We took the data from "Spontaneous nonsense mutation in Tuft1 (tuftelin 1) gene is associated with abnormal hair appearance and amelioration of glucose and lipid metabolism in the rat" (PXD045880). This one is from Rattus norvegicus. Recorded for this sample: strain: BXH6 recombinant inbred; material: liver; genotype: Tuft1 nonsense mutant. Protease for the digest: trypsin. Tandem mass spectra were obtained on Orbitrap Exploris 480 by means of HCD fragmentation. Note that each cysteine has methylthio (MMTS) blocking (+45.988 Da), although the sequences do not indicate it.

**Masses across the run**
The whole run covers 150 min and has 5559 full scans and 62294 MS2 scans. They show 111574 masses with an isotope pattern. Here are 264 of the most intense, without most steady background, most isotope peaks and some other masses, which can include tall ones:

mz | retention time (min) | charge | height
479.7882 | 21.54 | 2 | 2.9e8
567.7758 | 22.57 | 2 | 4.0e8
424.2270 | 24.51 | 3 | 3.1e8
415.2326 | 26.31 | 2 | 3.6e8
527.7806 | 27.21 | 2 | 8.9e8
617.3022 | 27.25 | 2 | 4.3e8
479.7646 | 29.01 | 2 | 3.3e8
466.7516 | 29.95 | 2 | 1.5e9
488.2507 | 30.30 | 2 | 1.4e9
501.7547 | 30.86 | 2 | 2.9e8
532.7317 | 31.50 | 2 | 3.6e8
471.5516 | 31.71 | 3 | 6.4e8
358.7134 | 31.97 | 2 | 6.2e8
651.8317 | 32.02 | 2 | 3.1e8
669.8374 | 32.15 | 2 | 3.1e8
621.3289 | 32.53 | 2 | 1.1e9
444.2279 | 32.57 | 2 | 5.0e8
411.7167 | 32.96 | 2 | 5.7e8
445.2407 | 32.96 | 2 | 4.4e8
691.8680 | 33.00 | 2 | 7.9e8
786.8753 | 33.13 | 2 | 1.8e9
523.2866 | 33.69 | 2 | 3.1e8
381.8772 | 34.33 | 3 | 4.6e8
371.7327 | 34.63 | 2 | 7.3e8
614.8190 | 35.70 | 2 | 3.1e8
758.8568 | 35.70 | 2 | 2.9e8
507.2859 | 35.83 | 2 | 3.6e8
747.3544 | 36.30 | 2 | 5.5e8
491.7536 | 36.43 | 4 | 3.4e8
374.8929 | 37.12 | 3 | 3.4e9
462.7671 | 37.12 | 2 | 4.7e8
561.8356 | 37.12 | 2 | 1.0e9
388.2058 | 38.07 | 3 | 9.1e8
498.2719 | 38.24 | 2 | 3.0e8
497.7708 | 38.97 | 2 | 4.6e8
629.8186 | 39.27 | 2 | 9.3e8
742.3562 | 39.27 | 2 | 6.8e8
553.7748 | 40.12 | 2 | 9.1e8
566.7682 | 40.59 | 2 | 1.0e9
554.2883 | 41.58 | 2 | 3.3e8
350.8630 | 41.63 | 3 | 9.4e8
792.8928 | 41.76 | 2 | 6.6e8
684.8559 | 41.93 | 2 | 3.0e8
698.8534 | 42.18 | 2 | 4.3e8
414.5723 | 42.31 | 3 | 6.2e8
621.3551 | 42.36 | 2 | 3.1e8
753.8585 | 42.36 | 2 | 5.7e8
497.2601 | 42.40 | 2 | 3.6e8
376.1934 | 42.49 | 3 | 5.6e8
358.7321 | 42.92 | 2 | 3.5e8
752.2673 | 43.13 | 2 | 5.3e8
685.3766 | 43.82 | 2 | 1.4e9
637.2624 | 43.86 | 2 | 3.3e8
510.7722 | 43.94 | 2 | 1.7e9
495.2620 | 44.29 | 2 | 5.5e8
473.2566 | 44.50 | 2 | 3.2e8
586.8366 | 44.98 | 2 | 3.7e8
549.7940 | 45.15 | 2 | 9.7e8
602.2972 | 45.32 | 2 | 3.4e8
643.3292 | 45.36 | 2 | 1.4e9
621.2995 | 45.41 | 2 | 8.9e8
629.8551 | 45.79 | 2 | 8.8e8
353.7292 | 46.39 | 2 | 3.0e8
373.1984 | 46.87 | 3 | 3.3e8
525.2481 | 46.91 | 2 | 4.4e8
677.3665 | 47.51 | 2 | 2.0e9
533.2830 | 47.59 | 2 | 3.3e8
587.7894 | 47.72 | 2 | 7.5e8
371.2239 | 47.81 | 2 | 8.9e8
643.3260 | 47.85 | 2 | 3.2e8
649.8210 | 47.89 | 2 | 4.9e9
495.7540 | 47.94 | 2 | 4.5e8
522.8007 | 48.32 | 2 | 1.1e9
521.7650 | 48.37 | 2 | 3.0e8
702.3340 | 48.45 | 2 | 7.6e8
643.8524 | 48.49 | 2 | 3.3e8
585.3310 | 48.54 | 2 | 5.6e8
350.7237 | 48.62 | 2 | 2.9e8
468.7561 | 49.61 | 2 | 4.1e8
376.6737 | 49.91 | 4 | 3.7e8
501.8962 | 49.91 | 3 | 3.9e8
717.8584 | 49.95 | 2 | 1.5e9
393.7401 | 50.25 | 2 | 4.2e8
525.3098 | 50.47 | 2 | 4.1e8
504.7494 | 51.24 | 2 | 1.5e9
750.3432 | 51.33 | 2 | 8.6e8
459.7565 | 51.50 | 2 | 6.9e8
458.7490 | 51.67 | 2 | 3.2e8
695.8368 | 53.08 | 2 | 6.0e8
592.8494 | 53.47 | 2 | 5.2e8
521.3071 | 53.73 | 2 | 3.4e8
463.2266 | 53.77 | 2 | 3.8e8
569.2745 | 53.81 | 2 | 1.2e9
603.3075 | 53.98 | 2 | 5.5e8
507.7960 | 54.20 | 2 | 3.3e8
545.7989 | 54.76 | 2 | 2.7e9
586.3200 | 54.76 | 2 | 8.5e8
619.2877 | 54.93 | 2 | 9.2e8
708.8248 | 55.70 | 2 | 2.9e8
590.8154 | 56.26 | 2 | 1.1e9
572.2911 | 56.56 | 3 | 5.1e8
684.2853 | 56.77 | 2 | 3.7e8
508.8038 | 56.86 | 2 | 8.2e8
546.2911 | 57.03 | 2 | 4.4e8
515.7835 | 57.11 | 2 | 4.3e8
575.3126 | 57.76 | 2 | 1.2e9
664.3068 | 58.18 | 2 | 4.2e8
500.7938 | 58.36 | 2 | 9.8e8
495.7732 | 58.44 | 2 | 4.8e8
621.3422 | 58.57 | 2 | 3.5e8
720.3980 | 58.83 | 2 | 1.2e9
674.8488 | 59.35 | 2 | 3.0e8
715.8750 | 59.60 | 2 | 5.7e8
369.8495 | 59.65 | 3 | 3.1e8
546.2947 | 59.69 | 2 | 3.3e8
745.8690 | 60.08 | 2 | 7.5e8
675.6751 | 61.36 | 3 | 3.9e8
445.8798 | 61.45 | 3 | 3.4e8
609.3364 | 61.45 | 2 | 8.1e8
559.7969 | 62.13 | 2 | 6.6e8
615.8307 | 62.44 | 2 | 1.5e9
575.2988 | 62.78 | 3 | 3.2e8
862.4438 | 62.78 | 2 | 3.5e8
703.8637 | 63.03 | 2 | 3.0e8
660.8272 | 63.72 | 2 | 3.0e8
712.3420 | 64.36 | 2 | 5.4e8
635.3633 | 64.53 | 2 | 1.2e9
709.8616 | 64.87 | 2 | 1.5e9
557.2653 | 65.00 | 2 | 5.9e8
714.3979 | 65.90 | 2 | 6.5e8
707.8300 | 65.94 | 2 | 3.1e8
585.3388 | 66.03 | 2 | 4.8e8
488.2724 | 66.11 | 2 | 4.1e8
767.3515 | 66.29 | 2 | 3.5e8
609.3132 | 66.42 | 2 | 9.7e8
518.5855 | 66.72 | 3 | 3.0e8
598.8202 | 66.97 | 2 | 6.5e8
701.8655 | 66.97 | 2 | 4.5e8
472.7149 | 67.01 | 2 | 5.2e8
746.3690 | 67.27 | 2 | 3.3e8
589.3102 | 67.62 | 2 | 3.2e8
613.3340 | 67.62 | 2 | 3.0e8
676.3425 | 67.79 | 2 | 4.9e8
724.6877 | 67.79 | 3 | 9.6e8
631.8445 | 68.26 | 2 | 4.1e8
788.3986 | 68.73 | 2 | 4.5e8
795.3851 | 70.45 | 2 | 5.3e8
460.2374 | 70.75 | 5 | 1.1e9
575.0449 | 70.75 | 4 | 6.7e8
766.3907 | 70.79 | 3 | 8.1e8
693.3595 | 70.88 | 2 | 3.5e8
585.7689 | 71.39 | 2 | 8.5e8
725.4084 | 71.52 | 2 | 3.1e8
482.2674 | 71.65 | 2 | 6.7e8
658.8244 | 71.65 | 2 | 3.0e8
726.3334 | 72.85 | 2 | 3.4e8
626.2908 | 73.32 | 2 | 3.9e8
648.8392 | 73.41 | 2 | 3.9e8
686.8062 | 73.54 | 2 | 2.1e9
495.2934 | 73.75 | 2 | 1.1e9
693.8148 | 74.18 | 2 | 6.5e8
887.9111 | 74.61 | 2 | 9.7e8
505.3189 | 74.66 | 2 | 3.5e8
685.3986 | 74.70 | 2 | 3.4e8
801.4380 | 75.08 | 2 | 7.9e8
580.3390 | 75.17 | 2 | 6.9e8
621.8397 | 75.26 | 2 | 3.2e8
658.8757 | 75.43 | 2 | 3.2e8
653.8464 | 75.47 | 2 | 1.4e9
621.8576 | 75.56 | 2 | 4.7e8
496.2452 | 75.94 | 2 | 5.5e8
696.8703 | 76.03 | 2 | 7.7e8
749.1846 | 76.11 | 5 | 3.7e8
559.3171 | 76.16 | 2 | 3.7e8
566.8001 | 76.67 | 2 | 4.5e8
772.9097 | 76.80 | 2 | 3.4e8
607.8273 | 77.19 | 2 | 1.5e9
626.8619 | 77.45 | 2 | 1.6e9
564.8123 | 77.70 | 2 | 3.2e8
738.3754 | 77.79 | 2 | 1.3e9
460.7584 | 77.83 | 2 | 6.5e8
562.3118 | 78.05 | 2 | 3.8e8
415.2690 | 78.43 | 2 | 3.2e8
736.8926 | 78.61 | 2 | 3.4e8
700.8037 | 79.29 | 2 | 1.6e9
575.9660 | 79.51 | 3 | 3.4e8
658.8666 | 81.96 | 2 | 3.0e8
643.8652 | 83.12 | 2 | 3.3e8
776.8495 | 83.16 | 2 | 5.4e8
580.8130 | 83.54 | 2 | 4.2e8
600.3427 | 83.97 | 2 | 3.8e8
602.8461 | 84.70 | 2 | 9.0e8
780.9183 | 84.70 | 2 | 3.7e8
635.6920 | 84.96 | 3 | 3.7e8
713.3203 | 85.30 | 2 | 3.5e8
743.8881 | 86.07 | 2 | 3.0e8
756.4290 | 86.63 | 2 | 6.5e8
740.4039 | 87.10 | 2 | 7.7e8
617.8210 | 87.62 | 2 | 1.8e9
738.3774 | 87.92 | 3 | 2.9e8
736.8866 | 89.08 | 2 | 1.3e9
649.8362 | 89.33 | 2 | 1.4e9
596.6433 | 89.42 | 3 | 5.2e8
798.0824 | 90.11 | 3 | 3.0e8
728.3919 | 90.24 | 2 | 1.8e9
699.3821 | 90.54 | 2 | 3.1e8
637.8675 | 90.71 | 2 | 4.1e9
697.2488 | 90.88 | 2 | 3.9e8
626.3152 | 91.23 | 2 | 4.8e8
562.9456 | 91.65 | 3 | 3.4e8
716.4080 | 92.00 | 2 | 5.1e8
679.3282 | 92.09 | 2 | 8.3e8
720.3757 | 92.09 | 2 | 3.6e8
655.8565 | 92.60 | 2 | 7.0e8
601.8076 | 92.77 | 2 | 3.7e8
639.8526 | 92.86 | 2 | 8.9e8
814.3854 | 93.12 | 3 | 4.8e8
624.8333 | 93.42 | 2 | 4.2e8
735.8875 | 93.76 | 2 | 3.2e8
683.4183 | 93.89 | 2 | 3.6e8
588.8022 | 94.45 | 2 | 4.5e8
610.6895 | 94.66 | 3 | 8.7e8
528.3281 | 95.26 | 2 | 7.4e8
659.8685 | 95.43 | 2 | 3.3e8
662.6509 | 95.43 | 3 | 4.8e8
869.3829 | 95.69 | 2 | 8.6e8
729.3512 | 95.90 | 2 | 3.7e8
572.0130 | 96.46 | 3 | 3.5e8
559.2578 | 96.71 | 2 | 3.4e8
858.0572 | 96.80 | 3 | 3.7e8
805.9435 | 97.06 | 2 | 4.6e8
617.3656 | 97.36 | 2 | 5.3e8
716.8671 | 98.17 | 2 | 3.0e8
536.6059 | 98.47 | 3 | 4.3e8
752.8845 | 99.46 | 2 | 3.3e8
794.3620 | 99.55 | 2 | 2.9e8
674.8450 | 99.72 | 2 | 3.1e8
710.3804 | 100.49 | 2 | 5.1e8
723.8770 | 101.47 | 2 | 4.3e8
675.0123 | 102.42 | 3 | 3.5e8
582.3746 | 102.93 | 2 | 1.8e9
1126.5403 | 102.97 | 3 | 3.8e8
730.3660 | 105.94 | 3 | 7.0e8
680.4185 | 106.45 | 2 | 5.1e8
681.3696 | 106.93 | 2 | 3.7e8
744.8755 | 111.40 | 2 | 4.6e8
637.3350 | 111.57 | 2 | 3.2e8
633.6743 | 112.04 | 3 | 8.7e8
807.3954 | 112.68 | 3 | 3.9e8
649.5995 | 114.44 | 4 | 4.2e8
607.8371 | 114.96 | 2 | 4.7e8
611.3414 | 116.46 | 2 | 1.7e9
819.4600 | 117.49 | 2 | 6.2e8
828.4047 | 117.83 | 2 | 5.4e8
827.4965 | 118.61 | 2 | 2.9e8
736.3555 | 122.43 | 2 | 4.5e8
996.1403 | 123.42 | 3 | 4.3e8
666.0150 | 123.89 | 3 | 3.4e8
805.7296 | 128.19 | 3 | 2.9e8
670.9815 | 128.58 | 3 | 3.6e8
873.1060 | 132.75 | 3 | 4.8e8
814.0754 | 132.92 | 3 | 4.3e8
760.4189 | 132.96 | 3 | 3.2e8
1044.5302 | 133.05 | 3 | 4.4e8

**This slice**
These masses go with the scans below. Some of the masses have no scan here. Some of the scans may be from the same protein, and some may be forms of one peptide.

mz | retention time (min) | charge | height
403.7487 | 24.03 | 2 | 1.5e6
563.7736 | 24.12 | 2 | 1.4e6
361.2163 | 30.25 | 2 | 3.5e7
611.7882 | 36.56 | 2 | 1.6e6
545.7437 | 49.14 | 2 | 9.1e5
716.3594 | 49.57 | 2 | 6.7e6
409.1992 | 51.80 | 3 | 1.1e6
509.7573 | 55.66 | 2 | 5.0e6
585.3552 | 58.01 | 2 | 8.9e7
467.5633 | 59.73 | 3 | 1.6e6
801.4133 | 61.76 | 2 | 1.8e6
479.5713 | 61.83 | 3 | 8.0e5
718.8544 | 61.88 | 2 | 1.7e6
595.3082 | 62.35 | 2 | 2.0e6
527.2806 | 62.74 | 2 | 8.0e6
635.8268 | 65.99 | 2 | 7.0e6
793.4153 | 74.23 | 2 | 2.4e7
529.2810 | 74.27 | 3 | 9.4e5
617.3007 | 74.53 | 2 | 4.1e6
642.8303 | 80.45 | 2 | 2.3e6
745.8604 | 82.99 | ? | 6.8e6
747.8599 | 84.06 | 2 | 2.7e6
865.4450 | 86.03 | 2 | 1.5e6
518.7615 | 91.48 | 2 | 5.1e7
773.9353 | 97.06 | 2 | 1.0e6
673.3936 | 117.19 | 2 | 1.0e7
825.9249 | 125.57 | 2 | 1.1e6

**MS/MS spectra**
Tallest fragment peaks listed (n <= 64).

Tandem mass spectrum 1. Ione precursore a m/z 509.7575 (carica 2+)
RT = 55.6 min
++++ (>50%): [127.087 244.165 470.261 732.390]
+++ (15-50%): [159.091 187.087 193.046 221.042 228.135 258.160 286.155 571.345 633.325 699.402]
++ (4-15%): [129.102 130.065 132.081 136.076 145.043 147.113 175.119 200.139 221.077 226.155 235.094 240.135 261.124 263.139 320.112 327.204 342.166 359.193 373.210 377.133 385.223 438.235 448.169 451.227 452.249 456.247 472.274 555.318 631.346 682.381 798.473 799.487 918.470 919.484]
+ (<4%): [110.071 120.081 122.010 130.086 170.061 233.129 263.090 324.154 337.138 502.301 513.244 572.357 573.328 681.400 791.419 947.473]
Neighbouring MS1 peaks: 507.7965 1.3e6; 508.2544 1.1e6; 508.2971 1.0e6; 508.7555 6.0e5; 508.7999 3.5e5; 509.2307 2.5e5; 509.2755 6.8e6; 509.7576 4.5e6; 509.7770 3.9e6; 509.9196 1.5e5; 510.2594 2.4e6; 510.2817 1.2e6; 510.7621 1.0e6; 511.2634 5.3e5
Leading candidate: ACVQVLDPK
Est. probability: 0.99
From: Chitinase domain-containing protein 1 (Chid1, A0JPQ9)
Fragment matches:
* 147.113 = y1+
* 244.165 = y2+
* 359.193 = y3+
* 472.274 = y4+
* 571.345 = y5+
* 699.402 = y6+
* 798.473 = y7+
* 947.473 = y8+
* 221.042 = b2+
* 320.112 = b3+
* 448.169 = b4+
* 129.102 = y1-H2O+
* 130.086 = y1-NH3+
* 226.155 = y2-H2O+
* 342.166 = y3-NH3+
* 681.400 = y6-H2O+
* 682.381 = y6-NH3+
* 193.046 = a2+
* 327.204 = int. VQV
* 377.133 = int. CVQ
* 456.247 = int. QVLD
Probable co-eluting peptide: VWVYPPEK, 2+, precursor 509.27. Ions: b2+ 286.155, y3+ 373.210, b3+ 385.223, y4+ 470.261, y5+ 633.325, y6+ 732.390, y7+ 918.470

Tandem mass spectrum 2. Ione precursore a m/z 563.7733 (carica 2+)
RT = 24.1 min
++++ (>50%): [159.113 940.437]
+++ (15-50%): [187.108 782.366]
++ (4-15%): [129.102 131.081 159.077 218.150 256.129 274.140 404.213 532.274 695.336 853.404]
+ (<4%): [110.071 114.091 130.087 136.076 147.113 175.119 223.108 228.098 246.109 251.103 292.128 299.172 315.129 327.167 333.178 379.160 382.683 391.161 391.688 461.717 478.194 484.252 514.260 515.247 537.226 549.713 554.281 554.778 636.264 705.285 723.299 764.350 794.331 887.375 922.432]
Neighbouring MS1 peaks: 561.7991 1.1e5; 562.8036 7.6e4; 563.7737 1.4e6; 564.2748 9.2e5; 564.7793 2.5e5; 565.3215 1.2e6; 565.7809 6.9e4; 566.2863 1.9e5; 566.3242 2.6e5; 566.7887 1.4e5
Leading candidate: SVSASYQADAK
Est. probability: 0.99
From: Delta(14)-sterol reductase LBR (Lbr, A6JGK3)
Fragment matches:
* 147.113 = y1+
* 218.150 = y2+
* 333.178 = y3+
* 404.213 = y4+
* 532.274 = y5+
* 695.336 = y6+
* 782.366 = y7+
* 391.688 = y7++
* 853.404 = y8+
* 940.437 = y9+
* 187.108 = b2+
* 274.140 = b3+
* 129.102 = y1-H2O+
* 130.087 = y1-NH3+
* 514.260 = y5-H2O+
* 515.247 = y5-NH3+
* 764.350 = y7-H2O+
* 382.683 = y7-H2O++
* 922.432 = y9-H2O+
* 461.717 = y9-H2O++
* 256.129 = b3-H2O+
* 327.167 = b4-H2O+
* 159.113 = a2+
* 131.081 = int. SA-CO
* 159.077 = int. SA
* 223.108 = int. SY-CO
* 228.098 = int. SAS-H2O
* 246.109 = int. SAS
* 251.103 = int. SY
* 292.128 = int. YQ
* 315.129 = int. QAD
* 379.160 = int. SYQ
* 478.194 = int. YQAD
* 136.076 = Y immonium

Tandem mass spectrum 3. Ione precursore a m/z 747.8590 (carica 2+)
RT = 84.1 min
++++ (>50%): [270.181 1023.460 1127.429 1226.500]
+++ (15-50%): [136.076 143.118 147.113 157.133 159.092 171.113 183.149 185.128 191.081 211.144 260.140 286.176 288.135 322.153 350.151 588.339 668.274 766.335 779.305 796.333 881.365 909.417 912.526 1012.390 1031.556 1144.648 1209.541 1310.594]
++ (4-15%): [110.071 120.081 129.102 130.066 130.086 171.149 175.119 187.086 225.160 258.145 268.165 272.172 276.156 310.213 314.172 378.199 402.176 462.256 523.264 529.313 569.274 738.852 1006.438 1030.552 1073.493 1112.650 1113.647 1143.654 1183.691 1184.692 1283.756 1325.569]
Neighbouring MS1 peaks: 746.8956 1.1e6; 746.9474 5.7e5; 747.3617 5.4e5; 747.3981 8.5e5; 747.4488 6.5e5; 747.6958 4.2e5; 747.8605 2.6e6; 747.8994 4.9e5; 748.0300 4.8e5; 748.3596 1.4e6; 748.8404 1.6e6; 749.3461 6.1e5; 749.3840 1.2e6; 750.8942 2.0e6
Leading candidate: LATWNLQGCSVEK
Est. probability: 0.99
From: Endonuclease/exonuclease/phosphatase family domain-containing protein 1 (Eepd1, Q5XI74)
Fragment matches:
* 147.113 = y1+
* 276.156 = y2+
* 462.256 = y4+
* 668.274 = y6+
* 796.333 = y7+
* 909.417 = y8+
* 1023.460 = y9+
* 1209.541 = y10+
* 1310.594 = y11+
* 185.128 = b2+
* 286.176 = b3+
* 129.102 = y1-H2O+
* 130.086 = y1-NH3+
* 258.145 = y2-H2O+
* 779.305 = y7-NH3+
* 1006.438 = y9-NH3+
* 268.165 = b3-H2O+
* 569.274 = b5-NH3+
* 157.133 = a2+
* 738.852 = prec-H2O++
* 402.176 = int. TWN
* 159.092 = W immonium
Probable co-eluting peptide: GLVVDMDGFEEER, 2+, precursor 748.34. Ions: b2+ 171.113, y1+ 175.119, b3+ 270.181, y6+ 766.335, y7+ 881.365, y9+ 1127.429, y10+ 1226.500, y11+ 1325.569

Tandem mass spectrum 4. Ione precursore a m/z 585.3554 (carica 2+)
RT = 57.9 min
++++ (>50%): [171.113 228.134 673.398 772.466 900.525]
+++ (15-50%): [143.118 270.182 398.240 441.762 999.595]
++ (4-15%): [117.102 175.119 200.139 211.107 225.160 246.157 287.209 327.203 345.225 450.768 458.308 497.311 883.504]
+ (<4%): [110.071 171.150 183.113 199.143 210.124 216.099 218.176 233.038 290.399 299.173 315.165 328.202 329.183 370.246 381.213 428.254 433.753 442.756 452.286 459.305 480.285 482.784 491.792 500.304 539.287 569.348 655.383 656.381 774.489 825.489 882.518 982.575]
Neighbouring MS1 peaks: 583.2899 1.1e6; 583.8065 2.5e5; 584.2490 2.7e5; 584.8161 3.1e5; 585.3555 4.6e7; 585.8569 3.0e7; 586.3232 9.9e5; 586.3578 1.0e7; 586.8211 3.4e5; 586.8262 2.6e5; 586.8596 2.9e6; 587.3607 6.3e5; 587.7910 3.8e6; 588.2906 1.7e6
Leading candidate: AVVQVSQIVAR
Est. probability: 0.99
From: L-xylulose reductase (Dcxr, Q920P0)
Fragment matches:
* 175.119 = y1+
* 246.157 = y2+
* 345.225 = y3+
* 458.308 = y4+
* 673.398 = y6+
* 772.466 = y7+
* 900.525 = y8+
* 450.768 = y8++
* 999.595 = y9+
* 500.304 = y9++
* 171.113 = b2+
* 270.182 = b3+
* 398.240 = b4+
* 497.311 = b5+
* 825.489 = b8+
* 328.202 = y3-NH3+
* 569.348 = y5-NH3+
* 655.383 = y6-H2O+
* 656.381 = y6-NH3+
* 882.518 = y8-H2O+
* 883.504 = y8-NH3+
* 441.762 = y8-H2O++
* 982.575 = y9-NH3+
* 491.792 = y9-NH3++
* 381.213 = b4-NH3+
* 480.285 = b5-NH3+
* 143.118 = a2+
* 370.246 = a4+
* 171.150 = int. VV-CO
* 199.143 = int. VV
* 200.139 = int. VQ-CO
* 216.099 = int. SQ
* 228.134 = int. VQ
* 315.165 = int. QVS
* 327.203 = int. VVQ
* 329.183 = int. SQI
* 428.254 = int. VSQI

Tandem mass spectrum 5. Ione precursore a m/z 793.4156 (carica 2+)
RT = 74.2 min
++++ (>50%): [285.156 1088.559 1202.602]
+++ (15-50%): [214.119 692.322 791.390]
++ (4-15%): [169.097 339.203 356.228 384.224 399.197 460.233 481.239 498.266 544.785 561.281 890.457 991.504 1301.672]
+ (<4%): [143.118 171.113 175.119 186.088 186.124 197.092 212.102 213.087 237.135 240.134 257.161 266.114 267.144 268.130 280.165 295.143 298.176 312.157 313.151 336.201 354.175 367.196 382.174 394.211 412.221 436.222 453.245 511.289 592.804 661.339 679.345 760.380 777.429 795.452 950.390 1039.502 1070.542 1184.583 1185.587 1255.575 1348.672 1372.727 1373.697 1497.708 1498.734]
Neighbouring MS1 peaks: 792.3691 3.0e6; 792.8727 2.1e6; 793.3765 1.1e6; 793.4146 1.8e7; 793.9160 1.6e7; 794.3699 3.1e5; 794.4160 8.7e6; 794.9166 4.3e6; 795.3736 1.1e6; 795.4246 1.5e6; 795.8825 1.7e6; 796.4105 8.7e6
Leading candidate: VNAVNPTVVMTPMGR
Est. probability: 0.99
From: L-xylulose reductase (Dcxr, Q920P0)
Fragment matches:
* 175.119 = y1+
* 460.233 = y4+
* 561.281 = y5+
* 692.322 = y6+
* 791.390 = y7+
* 890.457 = y8+
* 991.504 = y9+
* 1088.559 = y10+
* 544.785 = y10++
* 1202.602 = y11+
* 1301.672 = y12+
* 214.119 = b2+
* 285.156 = b3+
* 384.224 = b4+
* 498.266 = b5+
* 1070.542 = y10-H2O+
* 1184.583 = y11-H2O+
* 592.804 = y11-H2O++
* 197.092 = b2-NH3+
* 267.144 = b3-H2O+
* 268.130 = b3-NH3+
* 367.196 = b4-NH3+
* 481.239 = b5-NH3+
* 679.345 = b7-NH3+
* 777.429 = b8-H2O+
* 186.124 = a2+
* 257.161 = a3+
* 356.228 = a4+
* 143.118 = int. AV-CO
* 171.113 = int. AV
* 186.088 = int. NA
* 212.102 = int. NP
* 280.165 = int. PTV-H2O
* 298.176 = int. PTV
* 313.151 = int. NPT
* 399.197 = int. NAVN
* 412.221 = int. VNPT
* 1185.587 = y11-H2O+ isotope

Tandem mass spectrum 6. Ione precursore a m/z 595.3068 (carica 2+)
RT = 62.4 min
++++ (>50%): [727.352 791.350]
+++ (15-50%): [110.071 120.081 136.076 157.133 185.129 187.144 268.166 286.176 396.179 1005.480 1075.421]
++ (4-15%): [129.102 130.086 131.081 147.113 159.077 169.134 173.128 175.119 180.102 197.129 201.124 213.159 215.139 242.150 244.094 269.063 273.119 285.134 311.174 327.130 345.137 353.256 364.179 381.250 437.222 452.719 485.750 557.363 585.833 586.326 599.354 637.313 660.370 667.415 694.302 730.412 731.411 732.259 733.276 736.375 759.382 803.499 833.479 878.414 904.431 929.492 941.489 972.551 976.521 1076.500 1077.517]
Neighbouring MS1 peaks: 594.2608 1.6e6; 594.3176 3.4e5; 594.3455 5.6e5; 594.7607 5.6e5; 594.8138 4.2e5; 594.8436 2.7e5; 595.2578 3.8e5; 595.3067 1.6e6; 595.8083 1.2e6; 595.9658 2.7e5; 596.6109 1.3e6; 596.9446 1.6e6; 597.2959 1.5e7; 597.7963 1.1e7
Leading candidate: IATLPGM(+15.99)WER
Est. probability: 0.99
From: a variant or close relative of Kynurenine--oxoglutarate transaminase 3 (Kyat3, Q58FK9)
Fragment matches:
* 175.119 = y1+
* 694.302 = y5+
* 791.350 = y6+
* 396.179 = y6++
* 904.431 = y7+
* 452.719 = y7++
* 1005.480 = y8+
* 185.129 = b2+
* 286.176 = b3+
* 727.352 = y6-CH4SO+
* 364.179 = y6-CH4SO++
* 941.489 = y8-CH4SO+
* 268.166 = b3-H2O+
* 381.250 = b4-H2O+
* 157.133 = a2+
* 187.144 = int. TL-CO
* 197.129 = int. TL-H2O
* 215.139 = int. TL

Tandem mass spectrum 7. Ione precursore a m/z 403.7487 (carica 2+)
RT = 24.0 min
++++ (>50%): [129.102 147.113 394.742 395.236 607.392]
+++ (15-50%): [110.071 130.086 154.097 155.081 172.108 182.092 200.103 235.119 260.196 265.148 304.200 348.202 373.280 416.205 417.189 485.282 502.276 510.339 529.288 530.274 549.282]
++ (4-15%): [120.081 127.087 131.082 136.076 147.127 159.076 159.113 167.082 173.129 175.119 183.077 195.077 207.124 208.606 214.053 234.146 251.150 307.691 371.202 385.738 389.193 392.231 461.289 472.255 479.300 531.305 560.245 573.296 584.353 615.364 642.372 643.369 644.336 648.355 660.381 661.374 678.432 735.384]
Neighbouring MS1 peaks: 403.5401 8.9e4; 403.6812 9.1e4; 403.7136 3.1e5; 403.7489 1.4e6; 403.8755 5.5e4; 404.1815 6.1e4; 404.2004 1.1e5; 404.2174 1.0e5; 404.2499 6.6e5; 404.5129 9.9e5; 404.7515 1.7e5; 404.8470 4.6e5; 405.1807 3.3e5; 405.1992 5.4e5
Leading candidate: QAPHLLK
Est. probability: 0.99
From: Hematopoietic prostaglandin D synthase (Hpgds, O35543)
Fragment matches:
* 147.113 = y1+
* 260.196 = y2+
* 373.280 = y3+
* 510.339 = y4+
* 607.392 = y5+
* 304.200 = y5++
* 678.432 = y6+
* 200.103 = b2+
* 660.381 = b6+
* 129.102 = y1-H2O+
* 130.086 = y1-NH3+
* 182.092 = b2-H2O+
* 183.077 = b2-NH3+
* 416.205 = b4-H2O+
* 417.189 = b4-NH3+
* 208.606 = b4-H2O++
* 529.288 = b5-H2O+
* 530.274 = b5-NH3+
* 265.148 = b5-H2O++
* 642.372 = b6-H2O+
* 172.108 = a2+
* 394.742 = prec-H2O++
* 395.236 = prec-NH3++
* 207.124 = int. PH-CO
* 235.119 = int. PH
* 251.150 = int. HL
* 348.202 = int. PHL
* 461.289 = int. PHLL
* 110.071 = H immonium

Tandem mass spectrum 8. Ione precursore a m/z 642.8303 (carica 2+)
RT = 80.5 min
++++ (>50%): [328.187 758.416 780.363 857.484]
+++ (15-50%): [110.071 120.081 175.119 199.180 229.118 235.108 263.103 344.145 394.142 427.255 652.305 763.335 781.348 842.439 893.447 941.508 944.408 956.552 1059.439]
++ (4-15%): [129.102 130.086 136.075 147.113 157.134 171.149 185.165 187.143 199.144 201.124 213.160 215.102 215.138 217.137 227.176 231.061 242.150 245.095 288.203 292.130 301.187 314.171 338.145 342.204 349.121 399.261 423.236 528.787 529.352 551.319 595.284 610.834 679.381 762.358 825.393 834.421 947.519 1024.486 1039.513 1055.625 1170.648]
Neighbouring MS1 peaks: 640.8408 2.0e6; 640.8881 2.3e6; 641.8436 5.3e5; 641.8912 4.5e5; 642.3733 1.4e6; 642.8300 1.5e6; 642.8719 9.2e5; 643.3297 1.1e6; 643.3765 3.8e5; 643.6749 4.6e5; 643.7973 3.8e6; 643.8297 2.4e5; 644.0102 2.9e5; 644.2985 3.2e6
Leading candidate: DDLVYQYLQK
Est. probability: 0.90
From: NHL repeat containing 2 (Nhlrc2, A0ABK0M4I3)
Fragment matches:
* 147.113 = y1+
* 551.319 = y4+
* 679.381 = y5+
* 842.439 = y6+
* 941.508 = y7+
* 231.061 = b2+
* 344.145 = b3+
* 129.102 = y1-H2O+
* 130.086 = y1-NH3+
* 136.075 = Y immonium
Probable co-eluting peptide: DFMIQGGDFTR, 2+, precursor 643.80. Ions: y1+ 175.119, b2+ 263.103, b3+ 394.142, y3+ 423.236, y5+ 595.284, y6+ 652.305, y7+ 780.363, y8+ 893.447, y9+ 1024.486

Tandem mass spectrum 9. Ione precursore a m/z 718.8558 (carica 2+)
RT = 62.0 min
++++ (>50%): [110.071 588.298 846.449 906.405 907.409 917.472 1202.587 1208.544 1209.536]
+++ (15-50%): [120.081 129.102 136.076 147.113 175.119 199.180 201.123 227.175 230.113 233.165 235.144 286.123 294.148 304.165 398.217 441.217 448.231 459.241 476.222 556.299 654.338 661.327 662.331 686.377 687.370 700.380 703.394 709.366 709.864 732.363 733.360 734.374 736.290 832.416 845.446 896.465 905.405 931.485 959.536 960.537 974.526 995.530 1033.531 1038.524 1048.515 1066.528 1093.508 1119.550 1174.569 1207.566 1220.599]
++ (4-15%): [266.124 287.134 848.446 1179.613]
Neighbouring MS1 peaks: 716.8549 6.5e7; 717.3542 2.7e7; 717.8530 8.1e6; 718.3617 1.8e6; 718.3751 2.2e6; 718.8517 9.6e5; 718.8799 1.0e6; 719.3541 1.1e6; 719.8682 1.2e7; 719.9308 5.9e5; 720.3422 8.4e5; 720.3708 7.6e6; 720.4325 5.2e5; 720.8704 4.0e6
Leading candidate: VYDQVVEDLNSR
Est. probability: 0.90
From: RNA polymerase II subunit A C-terminal domain phosphatase SSU72 (Ssu72, Q4KLK9)
Fragment matches:
* 175.119 = y1+
* 832.416 = y7+
* 931.485 = y8+
* 1174.569 = y10+
* 235.144 = a2+
* 136.076 = Y immonium
Probable co-eluting peptide: IFHQQLEVFM(+15.99)K, 2+, precursor 718.38. Ions: y1+ 147.113, y2+ 294.148, b3+ 398.217, y3+ 441.217, b5+ 654.338, b7+ 896.465, b8+ 995.530, y8+ 1038.524

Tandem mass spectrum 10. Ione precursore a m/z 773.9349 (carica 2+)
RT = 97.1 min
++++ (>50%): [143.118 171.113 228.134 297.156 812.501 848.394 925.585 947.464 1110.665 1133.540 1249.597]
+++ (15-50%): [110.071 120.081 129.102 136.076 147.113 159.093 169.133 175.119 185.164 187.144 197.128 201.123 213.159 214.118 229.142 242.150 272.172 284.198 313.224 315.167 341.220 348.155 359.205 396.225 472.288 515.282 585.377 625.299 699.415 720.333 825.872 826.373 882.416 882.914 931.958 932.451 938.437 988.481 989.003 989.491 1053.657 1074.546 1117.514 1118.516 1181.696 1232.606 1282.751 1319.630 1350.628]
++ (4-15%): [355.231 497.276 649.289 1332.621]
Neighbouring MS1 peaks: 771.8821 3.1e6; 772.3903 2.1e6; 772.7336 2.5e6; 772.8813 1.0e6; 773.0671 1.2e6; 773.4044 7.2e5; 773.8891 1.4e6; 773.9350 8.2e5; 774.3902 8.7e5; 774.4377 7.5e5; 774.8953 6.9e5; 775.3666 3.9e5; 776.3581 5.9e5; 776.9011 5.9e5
Leading candidate: YTTAGQLLNIISPR
Est. probability: 0.99
From: StAR-related lipid transfer protein 4 (Stard4, D3Z9I9)
Fragment matches:
* 175.119 = y1+
* 272.172 = y2+
* 359.205 = y3+
* 472.288 = y4+
* 585.377 = y5+
* 699.415 = y6+
* 812.501 = y7+
* 925.585 = y8+
* 1110.665 = y10+
* 1181.696 = y11+
* 1282.751 = y12+
* 348.155 = b3-H2O+
* 341.220 = int. LLN
* 136.076 = Y immonium

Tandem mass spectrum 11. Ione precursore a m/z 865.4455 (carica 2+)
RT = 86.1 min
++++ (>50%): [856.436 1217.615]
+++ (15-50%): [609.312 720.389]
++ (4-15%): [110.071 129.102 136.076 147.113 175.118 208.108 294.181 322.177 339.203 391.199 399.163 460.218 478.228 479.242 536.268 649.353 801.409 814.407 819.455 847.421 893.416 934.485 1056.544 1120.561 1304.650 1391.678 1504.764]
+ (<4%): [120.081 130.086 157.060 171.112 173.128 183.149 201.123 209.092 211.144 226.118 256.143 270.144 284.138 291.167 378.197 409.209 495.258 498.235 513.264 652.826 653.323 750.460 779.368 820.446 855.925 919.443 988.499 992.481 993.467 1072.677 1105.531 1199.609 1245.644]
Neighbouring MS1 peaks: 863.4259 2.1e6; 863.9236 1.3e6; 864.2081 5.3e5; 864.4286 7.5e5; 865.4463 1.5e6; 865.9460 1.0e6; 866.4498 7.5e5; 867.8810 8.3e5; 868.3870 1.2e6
Leading candidate: QPISSPWDVALGTSGSK
Est. probability: 0.99
From: NHL repeat containing 2 (Nhlrc2, A0ABK0M4I3)
Fragment matches:
* 147.113 = y1+
* 291.167 = y3+
* 378.197 = y4+
* 479.242 = y5+
* 536.268 = y6+
* 649.353 = y7+
* 720.389 = y8+
* 819.455 = y9+
* 934.485 = y10+
* 1120.561 = y11+
* 1217.615 = y12+
* 609.312 = y12++
* 1304.650 = y13+
* 652.826 = y13++
* 1391.678 = y14+
* 1504.764 = y15+
* 801.409 = y16++
* 226.118 = b2+
* 339.203 = b3+
* 513.264 = b5+
* 129.102 = y1-H2O+
* 130.086 = y1-NH3+
* 1199.609 = y12-H2O+
* 208.108 = b2-H2O+
* 209.092 = b2-NH3+
* 322.177 = b3-NH3+
* 409.209 = b4-NH3+
* 495.258 = b5-H2O+
* 779.368 = b7-NH3+
* 893.416 = b8-H2O+
* 992.481 = b9-H2O+
* 993.467 = b9-NH3+
* 856.436 = prec-H2O++
* 171.112 = int. VA
* 173.128 = int. IS-CO
* 183.149 = int. PI-CO
* 201.123 = int. IS
* 211.144 = int. PI
* 256.143 = int. PW-CO
* 284.138 = int. PW
* 399.163 = int. PWD
* 498.235 = int. PWDV
* 653.323 = y13++ isotope

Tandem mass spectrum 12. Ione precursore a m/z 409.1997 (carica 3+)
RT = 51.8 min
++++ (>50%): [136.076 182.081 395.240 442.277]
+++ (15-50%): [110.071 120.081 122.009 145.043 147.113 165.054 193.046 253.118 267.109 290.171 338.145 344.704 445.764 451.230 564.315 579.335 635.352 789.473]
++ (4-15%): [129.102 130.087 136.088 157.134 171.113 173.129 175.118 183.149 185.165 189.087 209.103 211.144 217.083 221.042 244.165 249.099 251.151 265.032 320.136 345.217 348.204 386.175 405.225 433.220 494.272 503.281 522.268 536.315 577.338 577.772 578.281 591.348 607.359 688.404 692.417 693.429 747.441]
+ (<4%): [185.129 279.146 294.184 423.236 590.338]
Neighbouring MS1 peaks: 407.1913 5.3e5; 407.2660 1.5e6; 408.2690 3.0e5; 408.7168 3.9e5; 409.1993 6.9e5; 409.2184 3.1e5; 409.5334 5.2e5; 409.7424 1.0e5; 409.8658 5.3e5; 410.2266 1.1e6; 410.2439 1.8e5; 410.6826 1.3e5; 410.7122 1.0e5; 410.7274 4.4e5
Leading candidate: ACDTPLHPLGR
Est. probability: 0.99
From: Alsin (Als2, P0C5Y8)
Fragment matches:
* 175.118 = y1+
* 442.277 = y4+
* 579.335 = y5+
* 290.171 = y5++
* 692.417 = y6+
* 789.473 = y7+
* 395.240 = y7++
* 445.764 = y8++
* 503.281 = y9++
* 577.772 = y10++
* 221.042 = b2+
* 494.272 = y9-H2O++
* 193.046 = a2+
* 348.204 = int. PLH
* 405.225 = int. HPLG
* 110.071 = H immonium

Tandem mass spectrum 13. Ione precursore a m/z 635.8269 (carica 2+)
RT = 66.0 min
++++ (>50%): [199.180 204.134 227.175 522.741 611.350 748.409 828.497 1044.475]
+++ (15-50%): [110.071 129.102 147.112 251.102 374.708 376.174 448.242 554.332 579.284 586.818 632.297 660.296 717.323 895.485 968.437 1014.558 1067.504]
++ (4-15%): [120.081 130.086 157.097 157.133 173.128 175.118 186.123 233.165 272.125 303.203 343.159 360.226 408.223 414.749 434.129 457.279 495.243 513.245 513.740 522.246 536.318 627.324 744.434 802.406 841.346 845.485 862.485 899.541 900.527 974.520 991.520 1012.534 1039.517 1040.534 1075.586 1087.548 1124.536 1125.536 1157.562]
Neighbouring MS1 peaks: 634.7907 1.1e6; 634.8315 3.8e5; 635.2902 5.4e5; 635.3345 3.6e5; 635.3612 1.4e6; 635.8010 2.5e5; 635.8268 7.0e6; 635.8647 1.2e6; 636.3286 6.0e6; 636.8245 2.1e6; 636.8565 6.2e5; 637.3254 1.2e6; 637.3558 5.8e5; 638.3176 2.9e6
Leading candidate: ILCFHGPPGVGK
Est. probability: 0.99
From: Lon protease homolog, mitochondrial (Lonp1, Q924S5)
Fragment matches:
* 147.112 = y1+
* 204.134 = y2+
* 303.203 = y3+
* 360.226 = y4+
* 457.279 = y5+
* 554.332 = y6+
* 611.350 = y7+
* 748.409 = y8+
* 374.708 = y8++
* 895.485 = y9+
* 448.242 = y9++
* 1044.475 = y10+
* 522.741 = y10++
* 1157.562 = y11+
* 579.284 = y11++
* 227.175 = b2+
* 376.174 = b3+
* 660.296 = b5+
* 717.323 = b6+
* 968.437 = b9+
* 1067.504 = b10+
* 1124.536 = b11+
* 129.102 = y1-H2O+
* 130.086 = y1-NH3+
* 186.123 = y2-H2O+
* 199.180 = a2+
* 1039.517 = a10+
* 157.097 = int. GV
* 408.223 = int. PPGVG
* 434.129 = int. CFH
* 110.071 = H immonium
* 120.081 = F immonium
* 1125.536 = b11+ isotope

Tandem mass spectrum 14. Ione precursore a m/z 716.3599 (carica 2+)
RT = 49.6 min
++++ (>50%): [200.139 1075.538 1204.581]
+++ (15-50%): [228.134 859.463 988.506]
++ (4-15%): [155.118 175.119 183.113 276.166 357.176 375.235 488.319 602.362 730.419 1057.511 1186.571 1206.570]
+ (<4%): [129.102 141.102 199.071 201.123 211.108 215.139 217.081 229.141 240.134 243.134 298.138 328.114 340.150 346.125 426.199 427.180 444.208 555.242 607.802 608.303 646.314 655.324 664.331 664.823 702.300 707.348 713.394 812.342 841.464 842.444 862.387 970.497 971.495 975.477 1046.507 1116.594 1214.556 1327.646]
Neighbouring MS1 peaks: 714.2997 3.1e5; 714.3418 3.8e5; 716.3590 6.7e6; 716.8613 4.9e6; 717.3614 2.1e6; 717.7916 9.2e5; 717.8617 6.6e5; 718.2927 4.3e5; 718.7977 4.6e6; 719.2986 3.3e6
Leading candidate: NIESEEQNLVTR
Est. probability: 0.99
From: Delta(14)-sterol reductase LBR (Lbr, A6JGK3)
Fragment matches:
* 175.119 = y1+
* 276.166 = y2+
* 375.235 = y3+
* 488.319 = y4+
* 602.362 = y5+
* 730.419 = y6+
* 859.463 = y7+
* 988.506 = y8+
* 1075.538 = y9+
* 1204.581 = y10+
* 228.134 = b2+
* 357.176 = b3+
* 444.208 = b4+
* 702.300 = b6+
* 713.394 = y6-NH3+
* 842.444 = y7-NH3+
* 970.497 = y8-H2O+
* 1186.571 = y10-H2O+
* 211.108 = b2-NH3+
* 340.150 = b3-NH3+
* 426.199 = b4-H2O+
* 427.180 = b4-NH3+
* 555.242 = b5-H2O+
* 812.342 = b7-H2O+
* 200.139 = a2+
* 707.348 = prec-H2O++
* 183.113 = int. VT-H2O
* 199.071 = int. ES-H2O
* 201.123 = int. VT
* 215.139 = int. IE-CO
* 217.081 = int. ES
* 243.134 = int. IE
* 328.114 = int. ESE-H2O
* 346.125 = int. ESE
* 971.495 = y8-H2O+ isotope

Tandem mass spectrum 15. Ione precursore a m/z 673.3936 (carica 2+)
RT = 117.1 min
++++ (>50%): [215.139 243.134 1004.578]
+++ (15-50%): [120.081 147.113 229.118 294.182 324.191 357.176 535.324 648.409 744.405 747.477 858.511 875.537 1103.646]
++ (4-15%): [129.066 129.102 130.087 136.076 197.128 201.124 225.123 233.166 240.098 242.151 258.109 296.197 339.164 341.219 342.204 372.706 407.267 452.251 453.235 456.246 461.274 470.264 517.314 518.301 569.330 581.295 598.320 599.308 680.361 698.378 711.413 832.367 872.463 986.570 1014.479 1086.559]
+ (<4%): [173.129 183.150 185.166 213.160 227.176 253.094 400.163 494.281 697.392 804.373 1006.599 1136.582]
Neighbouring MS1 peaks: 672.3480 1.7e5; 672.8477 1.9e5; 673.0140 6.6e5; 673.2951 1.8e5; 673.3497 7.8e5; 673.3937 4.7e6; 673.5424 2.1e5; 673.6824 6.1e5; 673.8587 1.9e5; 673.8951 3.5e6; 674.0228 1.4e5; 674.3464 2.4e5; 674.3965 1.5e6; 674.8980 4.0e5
Leading candidate: EIVEQVIQLFK
Est. probability: 0.99
From: Hydroxylysine kinase (Hykk, A6J4N2)
Fragment matches:
* 147.113 = y1+
* 294.182 = y2+
* 407.267 = y3+
* 535.324 = y4+
* 648.409 = y5+
* 747.477 = y6+
* 875.537 = y7+
* 1004.578 = y8+
* 1103.646 = y9+
* 243.134 = b2+
* 342.204 = b3+
* 599.308 = b5+
* 698.378 = b6+
* 129.102 = y1-H2O+
* 130.087 = y1-NH3+
* 517.314 = y4-H2O+
* 518.301 = y4-NH3+
* 858.511 = y7-NH3+
* 986.570 = y8-H2O+
* 494.281 = y8-NH3++
* 225.123 = b2-H2O+
* 324.191 = b3-H2O+
* 453.235 = b4-H2O+
* 581.295 = b5-H2O+
* 680.361 = b6-H2O+
* 215.139 = a2+
* 185.166 = int. IV-CO
* 201.124 = int. VE-CO
* 213.160 = int. IV
* 229.118 = int. VE
* 240.098 = int. EQ-H2O
* 242.151 = int. IQ
* 258.109 = int. EQ
* 339.164 = int. VEQ-H2O
* 341.219 = int. QVI
* 357.176 = int. VEQ
* 456.246 = int. VEQV
* 470.264 = int. IVEQ
* 120.081 = F immonium

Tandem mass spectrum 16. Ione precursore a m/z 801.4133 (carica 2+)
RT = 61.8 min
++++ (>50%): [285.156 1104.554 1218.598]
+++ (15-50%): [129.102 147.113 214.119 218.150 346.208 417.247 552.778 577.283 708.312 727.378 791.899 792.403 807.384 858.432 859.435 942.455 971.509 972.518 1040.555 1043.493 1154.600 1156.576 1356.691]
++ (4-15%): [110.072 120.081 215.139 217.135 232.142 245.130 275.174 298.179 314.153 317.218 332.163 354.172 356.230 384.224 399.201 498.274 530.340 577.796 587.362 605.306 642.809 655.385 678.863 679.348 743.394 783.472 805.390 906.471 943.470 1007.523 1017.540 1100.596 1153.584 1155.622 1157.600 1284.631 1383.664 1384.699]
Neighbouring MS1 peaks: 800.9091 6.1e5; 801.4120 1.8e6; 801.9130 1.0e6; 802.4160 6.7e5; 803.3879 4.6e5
Relative to scan 5, this peptide measures about 16.00 Da heavier. Shared peaks include scan 5's b2+, b3+, b4+ and b5+. Moved by the same mass: scan 5's y5+ to 577.283, y6+ to 708.312, y7+ to 807.384, y8+ to 906.471, y10+ to 1104.554.
Leading candidate: VNAVNPTVVMTPM(+15.99)GR
Est. probability: 0.85
Competing matches: VNAVNPTVVM(+15.99)TPMGR, 0.10
From: L-xylulose reductase (Dcxr, Q920P0)
Fragment matches for the first candidate:
* 232.142 = y2+
* 577.283 = y5+
* 708.312 = y6+
* 807.384 = y7+
* 906.471 = y8+
* 1104.554 = y10+
* 552.778 = y10++
* 1218.598 = y11+
* 214.119 = b2+
* 285.156 = b3+
* 384.224 = b4+
* 498.274 = b5+
* 1040.555 = y10-CH4SO+
* 1154.600 = y11-CH4SO+
* 679.348 = b7-NH3+
* 1007.523 = b10-H2O+
* 356.230 = a4+
* 792.403 = prec-H2O++
* 314.153 = int. VMT-H2O
* 332.163 = int. VMT
* 399.201 = int. NAVN

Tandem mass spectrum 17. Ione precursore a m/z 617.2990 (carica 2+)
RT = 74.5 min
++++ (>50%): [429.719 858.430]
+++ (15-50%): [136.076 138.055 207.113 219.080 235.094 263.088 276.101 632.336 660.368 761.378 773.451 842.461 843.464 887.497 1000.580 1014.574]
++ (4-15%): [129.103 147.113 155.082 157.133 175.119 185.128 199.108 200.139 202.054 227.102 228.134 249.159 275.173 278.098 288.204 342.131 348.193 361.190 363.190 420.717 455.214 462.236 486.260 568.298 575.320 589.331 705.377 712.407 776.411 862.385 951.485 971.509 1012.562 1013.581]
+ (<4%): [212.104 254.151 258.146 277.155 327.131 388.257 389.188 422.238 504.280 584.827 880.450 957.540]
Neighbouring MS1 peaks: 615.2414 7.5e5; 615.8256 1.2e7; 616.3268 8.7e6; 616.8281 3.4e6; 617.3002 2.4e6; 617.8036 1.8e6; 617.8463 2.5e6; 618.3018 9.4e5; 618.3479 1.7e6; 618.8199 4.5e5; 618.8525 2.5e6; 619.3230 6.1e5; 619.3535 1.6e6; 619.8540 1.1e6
Leading candidate: CLLPEGASELR
Est. probability: 0.90
From: Aminopeptidase B (Rnpep, O09175)
Fragment matches:
* 175.119 = y1+
* 288.204 = y2+
* 504.280 = y4+
* 575.320 = y5+
* 632.336 = y6+
* 761.378 = y7+
* 858.430 = y8+
* 429.719 = y8++
* 971.509 = y9+
* 486.260 = y9++
* 263.088 = b2+
* 420.717 = y8-H2O++
* 455.214 = b4-H2O+
* 235.094 = a2+
Probable co-eluting peptide: AM(+15.99)GLPEDLIQK, 2+, precursor 615.83. Ions: y1+ 147.113, b2+ 219.080, y2+ 275.173, b3+ 276.101, y3+ 388.257, b4+ 389.188, y7+ 842.461, y9+ 1012.562

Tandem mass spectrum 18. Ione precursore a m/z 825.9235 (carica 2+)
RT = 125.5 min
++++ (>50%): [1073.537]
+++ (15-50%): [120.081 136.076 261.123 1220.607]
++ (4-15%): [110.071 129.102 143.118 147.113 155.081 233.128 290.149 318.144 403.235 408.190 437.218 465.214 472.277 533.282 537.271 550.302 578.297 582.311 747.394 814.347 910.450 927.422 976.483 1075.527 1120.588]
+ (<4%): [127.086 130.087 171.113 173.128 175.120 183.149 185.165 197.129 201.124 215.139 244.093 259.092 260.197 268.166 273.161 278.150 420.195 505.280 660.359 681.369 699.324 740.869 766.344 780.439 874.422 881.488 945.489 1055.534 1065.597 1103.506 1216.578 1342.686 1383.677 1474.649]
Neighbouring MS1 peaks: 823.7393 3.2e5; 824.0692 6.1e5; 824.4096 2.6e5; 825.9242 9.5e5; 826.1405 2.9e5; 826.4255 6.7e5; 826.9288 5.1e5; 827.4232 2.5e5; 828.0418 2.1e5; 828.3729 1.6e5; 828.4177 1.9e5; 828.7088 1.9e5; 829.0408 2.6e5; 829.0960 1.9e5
Leading candidate: IGPYFPPLCLEDLK
Est. probability: 0.99
From: Lipase maturation factor (rCG_34458, A6HD36)
Fragment matches:
* 147.113 = y1+
* 260.197 = y2+
* 766.344 = y6+
* 976.483 = y8+
* 1073.537 = y9+
* 537.271 = y9++
* 1220.607 = y10+
* 1383.677 = y11+
* 740.869 = y12++
* 171.113 = b2+
* 268.166 = b3+
* 578.297 = b5+
* 129.102 = y1-H2O+
* 130.087 = y1-NH3+
* 1055.534 = y9-H2O+
* 143.118 = a2+
* 550.302 = a5+
* 127.086 = int. GP-CO
* 155.081 = int. GP
* 233.128 = int. PY-CO
* 261.123 = int. PY
* 318.144 = int. GPY
* 408.190 = int. PYF
* 465.214 = int. GPYF
* 699.324 = int. PPLCLE
* 120.081 = F immonium
* 136.076 = Y immonium

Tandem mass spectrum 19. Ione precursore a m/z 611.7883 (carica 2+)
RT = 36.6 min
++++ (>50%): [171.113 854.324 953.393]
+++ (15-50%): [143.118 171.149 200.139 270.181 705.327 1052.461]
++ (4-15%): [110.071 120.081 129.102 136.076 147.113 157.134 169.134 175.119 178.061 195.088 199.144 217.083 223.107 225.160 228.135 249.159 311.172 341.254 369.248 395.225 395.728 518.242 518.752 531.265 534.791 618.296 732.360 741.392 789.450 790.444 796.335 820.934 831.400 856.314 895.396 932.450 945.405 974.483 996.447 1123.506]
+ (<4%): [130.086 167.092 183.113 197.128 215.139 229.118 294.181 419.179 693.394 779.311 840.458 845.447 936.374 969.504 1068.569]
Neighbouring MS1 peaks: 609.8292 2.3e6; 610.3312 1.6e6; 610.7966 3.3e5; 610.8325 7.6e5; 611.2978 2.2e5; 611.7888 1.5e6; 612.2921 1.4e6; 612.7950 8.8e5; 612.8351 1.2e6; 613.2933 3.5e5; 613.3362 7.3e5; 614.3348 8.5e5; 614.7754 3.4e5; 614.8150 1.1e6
Leading candidate: VAVVCSSNQNR
Est. probability: 0.99
From: RNA polymerase II subunit A C-terminal domain phosphatase SSU72 (Ssu72, Q4KLK9)
Fragment matches:
* 175.119 = y1+
* 531.265 = y4+
* 618.296 = y5+
* 705.327 = y6+
* 854.324 = y7+
* 953.393 = y8+
* 1052.461 = y9+
* 1123.506 = y10+
* 171.113 = b2+
* 270.181 = b3+
* 369.248 = b4+
* 518.242 = b5+
* 936.374 = y8-NH3+
* 143.118 = a2+
* 341.254 = a4+
* 171.149 = int. VV-CO
* 199.144 = int. VV
* 419.179 = int. AVVC

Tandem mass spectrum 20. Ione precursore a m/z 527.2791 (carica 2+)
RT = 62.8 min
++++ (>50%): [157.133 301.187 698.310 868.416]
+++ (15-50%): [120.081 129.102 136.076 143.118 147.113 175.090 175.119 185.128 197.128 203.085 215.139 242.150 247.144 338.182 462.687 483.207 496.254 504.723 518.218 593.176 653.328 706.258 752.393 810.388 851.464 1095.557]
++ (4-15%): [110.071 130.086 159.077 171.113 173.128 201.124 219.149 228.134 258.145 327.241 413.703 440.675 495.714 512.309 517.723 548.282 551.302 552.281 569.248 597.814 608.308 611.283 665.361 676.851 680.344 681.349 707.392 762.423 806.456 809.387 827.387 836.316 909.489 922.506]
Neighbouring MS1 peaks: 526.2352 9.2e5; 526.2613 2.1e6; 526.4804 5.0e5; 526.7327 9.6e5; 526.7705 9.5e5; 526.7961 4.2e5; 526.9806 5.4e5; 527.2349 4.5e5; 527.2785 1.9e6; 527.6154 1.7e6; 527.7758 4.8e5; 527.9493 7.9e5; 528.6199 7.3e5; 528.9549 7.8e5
Leading candidate: MAVSIVDYR
Est. probability: 0.90
From: Endonuclease/exonuclease/phosphatase family domain-containing protein 1 (Eepd1, Q5XI74)
Fragment matches:
* 175.119 = y1+
* 338.182 = y2+
* 552.281 = y4+
* 665.361 = y5+
* 752.393 = y6+
* 851.464 = y7+
* 922.506 = y8+
* 203.085 = b2+
* 175.090 = a2+
* 136.076 = Y immonium

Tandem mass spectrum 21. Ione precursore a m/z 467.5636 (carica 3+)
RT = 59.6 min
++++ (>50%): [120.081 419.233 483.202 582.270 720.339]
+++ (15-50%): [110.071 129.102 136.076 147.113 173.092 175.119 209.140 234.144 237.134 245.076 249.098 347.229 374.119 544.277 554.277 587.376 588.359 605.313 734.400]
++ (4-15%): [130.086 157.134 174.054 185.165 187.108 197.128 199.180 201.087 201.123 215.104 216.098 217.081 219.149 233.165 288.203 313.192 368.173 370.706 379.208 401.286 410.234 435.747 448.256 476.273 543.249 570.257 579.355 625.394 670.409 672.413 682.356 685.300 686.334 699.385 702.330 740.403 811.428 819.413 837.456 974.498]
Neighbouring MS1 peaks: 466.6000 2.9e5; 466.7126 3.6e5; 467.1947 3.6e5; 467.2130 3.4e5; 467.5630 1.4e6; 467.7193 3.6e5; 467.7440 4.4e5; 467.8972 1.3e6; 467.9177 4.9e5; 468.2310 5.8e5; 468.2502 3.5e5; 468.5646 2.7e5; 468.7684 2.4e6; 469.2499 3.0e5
Leading candidate: HVMDVVDEELSK
Est. probability: 0.99
From: Lon protease homolog, mitochondrial (Lonp1, Q924S5)
Fragment matches:
* 147.113 = y1+
* 234.144 = y2+
* 347.229 = y3+
* 476.273 = y4+
* 605.313 = y5+
* 720.339 = y6+
* 819.413 = y7+
* 237.134 = b2+
* 368.173 = b3+
* 483.202 = b4+
* 582.270 = b5+
* 129.102 = y1-H2O+
* 130.086 = y1-NH3+
* 702.330 = y6-H2O+
* 209.140 = a2+
* 554.277 = a5+
* 187.108 = int. DV-CO
* 201.123 = int. LS
* 215.104 = int. DV
* 217.081 = int. DE-CO
* 245.076 = int. DE
* 374.119 = int. DEE
* 110.071 = H immonium

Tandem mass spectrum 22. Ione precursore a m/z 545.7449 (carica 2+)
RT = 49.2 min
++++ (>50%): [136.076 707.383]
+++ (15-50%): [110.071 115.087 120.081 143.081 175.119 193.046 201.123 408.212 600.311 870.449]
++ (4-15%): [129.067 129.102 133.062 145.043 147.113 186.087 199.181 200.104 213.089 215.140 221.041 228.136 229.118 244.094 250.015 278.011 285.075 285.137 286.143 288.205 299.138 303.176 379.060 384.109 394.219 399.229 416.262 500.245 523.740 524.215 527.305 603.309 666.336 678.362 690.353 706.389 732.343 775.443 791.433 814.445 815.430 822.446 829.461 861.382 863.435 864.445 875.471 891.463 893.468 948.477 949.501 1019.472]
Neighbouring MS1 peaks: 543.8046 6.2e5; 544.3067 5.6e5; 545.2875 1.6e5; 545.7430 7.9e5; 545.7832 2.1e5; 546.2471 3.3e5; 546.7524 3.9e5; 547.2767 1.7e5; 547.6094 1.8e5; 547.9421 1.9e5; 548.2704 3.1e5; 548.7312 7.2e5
Leading candidate: ACYYQIQR
Est. probability: 0.95
From: Alsin (Als2, P0C5Y8)
Fragment matches:
* 175.119 = y1+
* 303.176 = y2+
* 416.262 = y3+
* 707.383 = y5+
* 870.449 = y6+
* 221.041 = b2+
* 384.109 = b3+
* 690.353 = y5-NH3+
* 193.046 = a2+
* 136.076 = Y immonium

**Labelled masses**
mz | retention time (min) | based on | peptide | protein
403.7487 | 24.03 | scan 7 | QAPHLLK | Hpgds
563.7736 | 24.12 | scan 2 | SVSASYQADAK | Lbr
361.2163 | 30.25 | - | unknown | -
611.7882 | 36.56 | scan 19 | VAVVCSSNQNR | Ssu72
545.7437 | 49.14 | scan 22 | ACYYQIQR | Als2
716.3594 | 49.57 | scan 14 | NIESEEQNLVTR | Lbr
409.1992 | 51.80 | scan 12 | ACDTPLHPLGR | Als2
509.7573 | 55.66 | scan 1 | ACVQVLDPK | Chid1
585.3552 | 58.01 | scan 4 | AVVQVSQIVAR | Dcxr
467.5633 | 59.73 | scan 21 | HVMDVVDEELSK | Lonp1
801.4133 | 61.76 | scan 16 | VNAVNPTVVMTPM(+15.99)GR (site uncertain) | Dcxr
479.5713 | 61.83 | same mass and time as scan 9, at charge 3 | VYDQVVEDLNSR | Ssu72
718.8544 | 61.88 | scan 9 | VYDQVVEDLNSR | Ssu72
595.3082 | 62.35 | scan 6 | IATLPGM(+15.99)WER | a variant or close relative of Kyat3
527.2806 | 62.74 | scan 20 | MAVSIVDYR | Eepd1
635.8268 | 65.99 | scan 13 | ILCFHGPPGVGK | Lonp1
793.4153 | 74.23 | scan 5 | VNAVNPTVVMTPMGR | Dcxr
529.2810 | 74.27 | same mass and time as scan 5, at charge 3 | VNAVNPTVVMTPMGR | Dcxr
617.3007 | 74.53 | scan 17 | CLLPEGASELR | Rnpep
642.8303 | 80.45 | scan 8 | DDLVYQYLQK | Nhlrc2
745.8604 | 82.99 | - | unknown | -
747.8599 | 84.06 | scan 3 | LATWNLQGCSVEK | Eepd1
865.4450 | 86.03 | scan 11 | QPISSPWDVALGTSGSK | Nhlrc2
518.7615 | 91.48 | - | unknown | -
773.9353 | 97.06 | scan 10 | YTTAGQLLNIISPR | Stard4
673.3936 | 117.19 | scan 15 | EIVEQVIQLFK | Hykk
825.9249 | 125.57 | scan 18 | IGPYFPPLCLEDLK | Lipase maturation factor (A6HD36)

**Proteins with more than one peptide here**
- Scans 2 and 14: 2 peptides of Delta(14)-sterol reductase LBR (Lbr, A6JGK3). These scans cover residues 99-109 and 184-195 of its 621 residues.
- Scans 3 and 20: 2 peptides of Endonuclease/exonuclease/phosphatase family domain-containing protein 1 (Eepd1, Q5XI74). These scans cover residues 157-165 and 263-275 of its 569 residues.
- Scans 4, 5 and 16: 2 peptides of L-xylulose reductase (Dcxr, Q920P0). These scans cover residues 110-120 and 174-188 of its 244 residues.
- Scans 8 and 11: 2 peptides of NHL repeat containing 2 (Nhlrc2, A0ABK0M4I3). These scans cover residues 35-44 and 333-349 of its 752 residues.
- Scans 9 and 19: 2 peptides of RNA polymerase II subunit A C-terminal domain phosphatase SSU72 (Ssu72, Q4KLK9). These scans cover residues 8-18 and 115-126 of its 194 residues.
- Scans 12 and 22: 2 peptides of Alsin (Als2, P0C5Y8). These scans cover residues 1369-1379 and 1640-1647 of its 1651 residues.
- Scans 13 and 21: 2 peptides of Lon protease homolog, mitochondrial (Lonp1, Q924S5). These scans cover residues 423-434 and 508-519 of its 950 residues.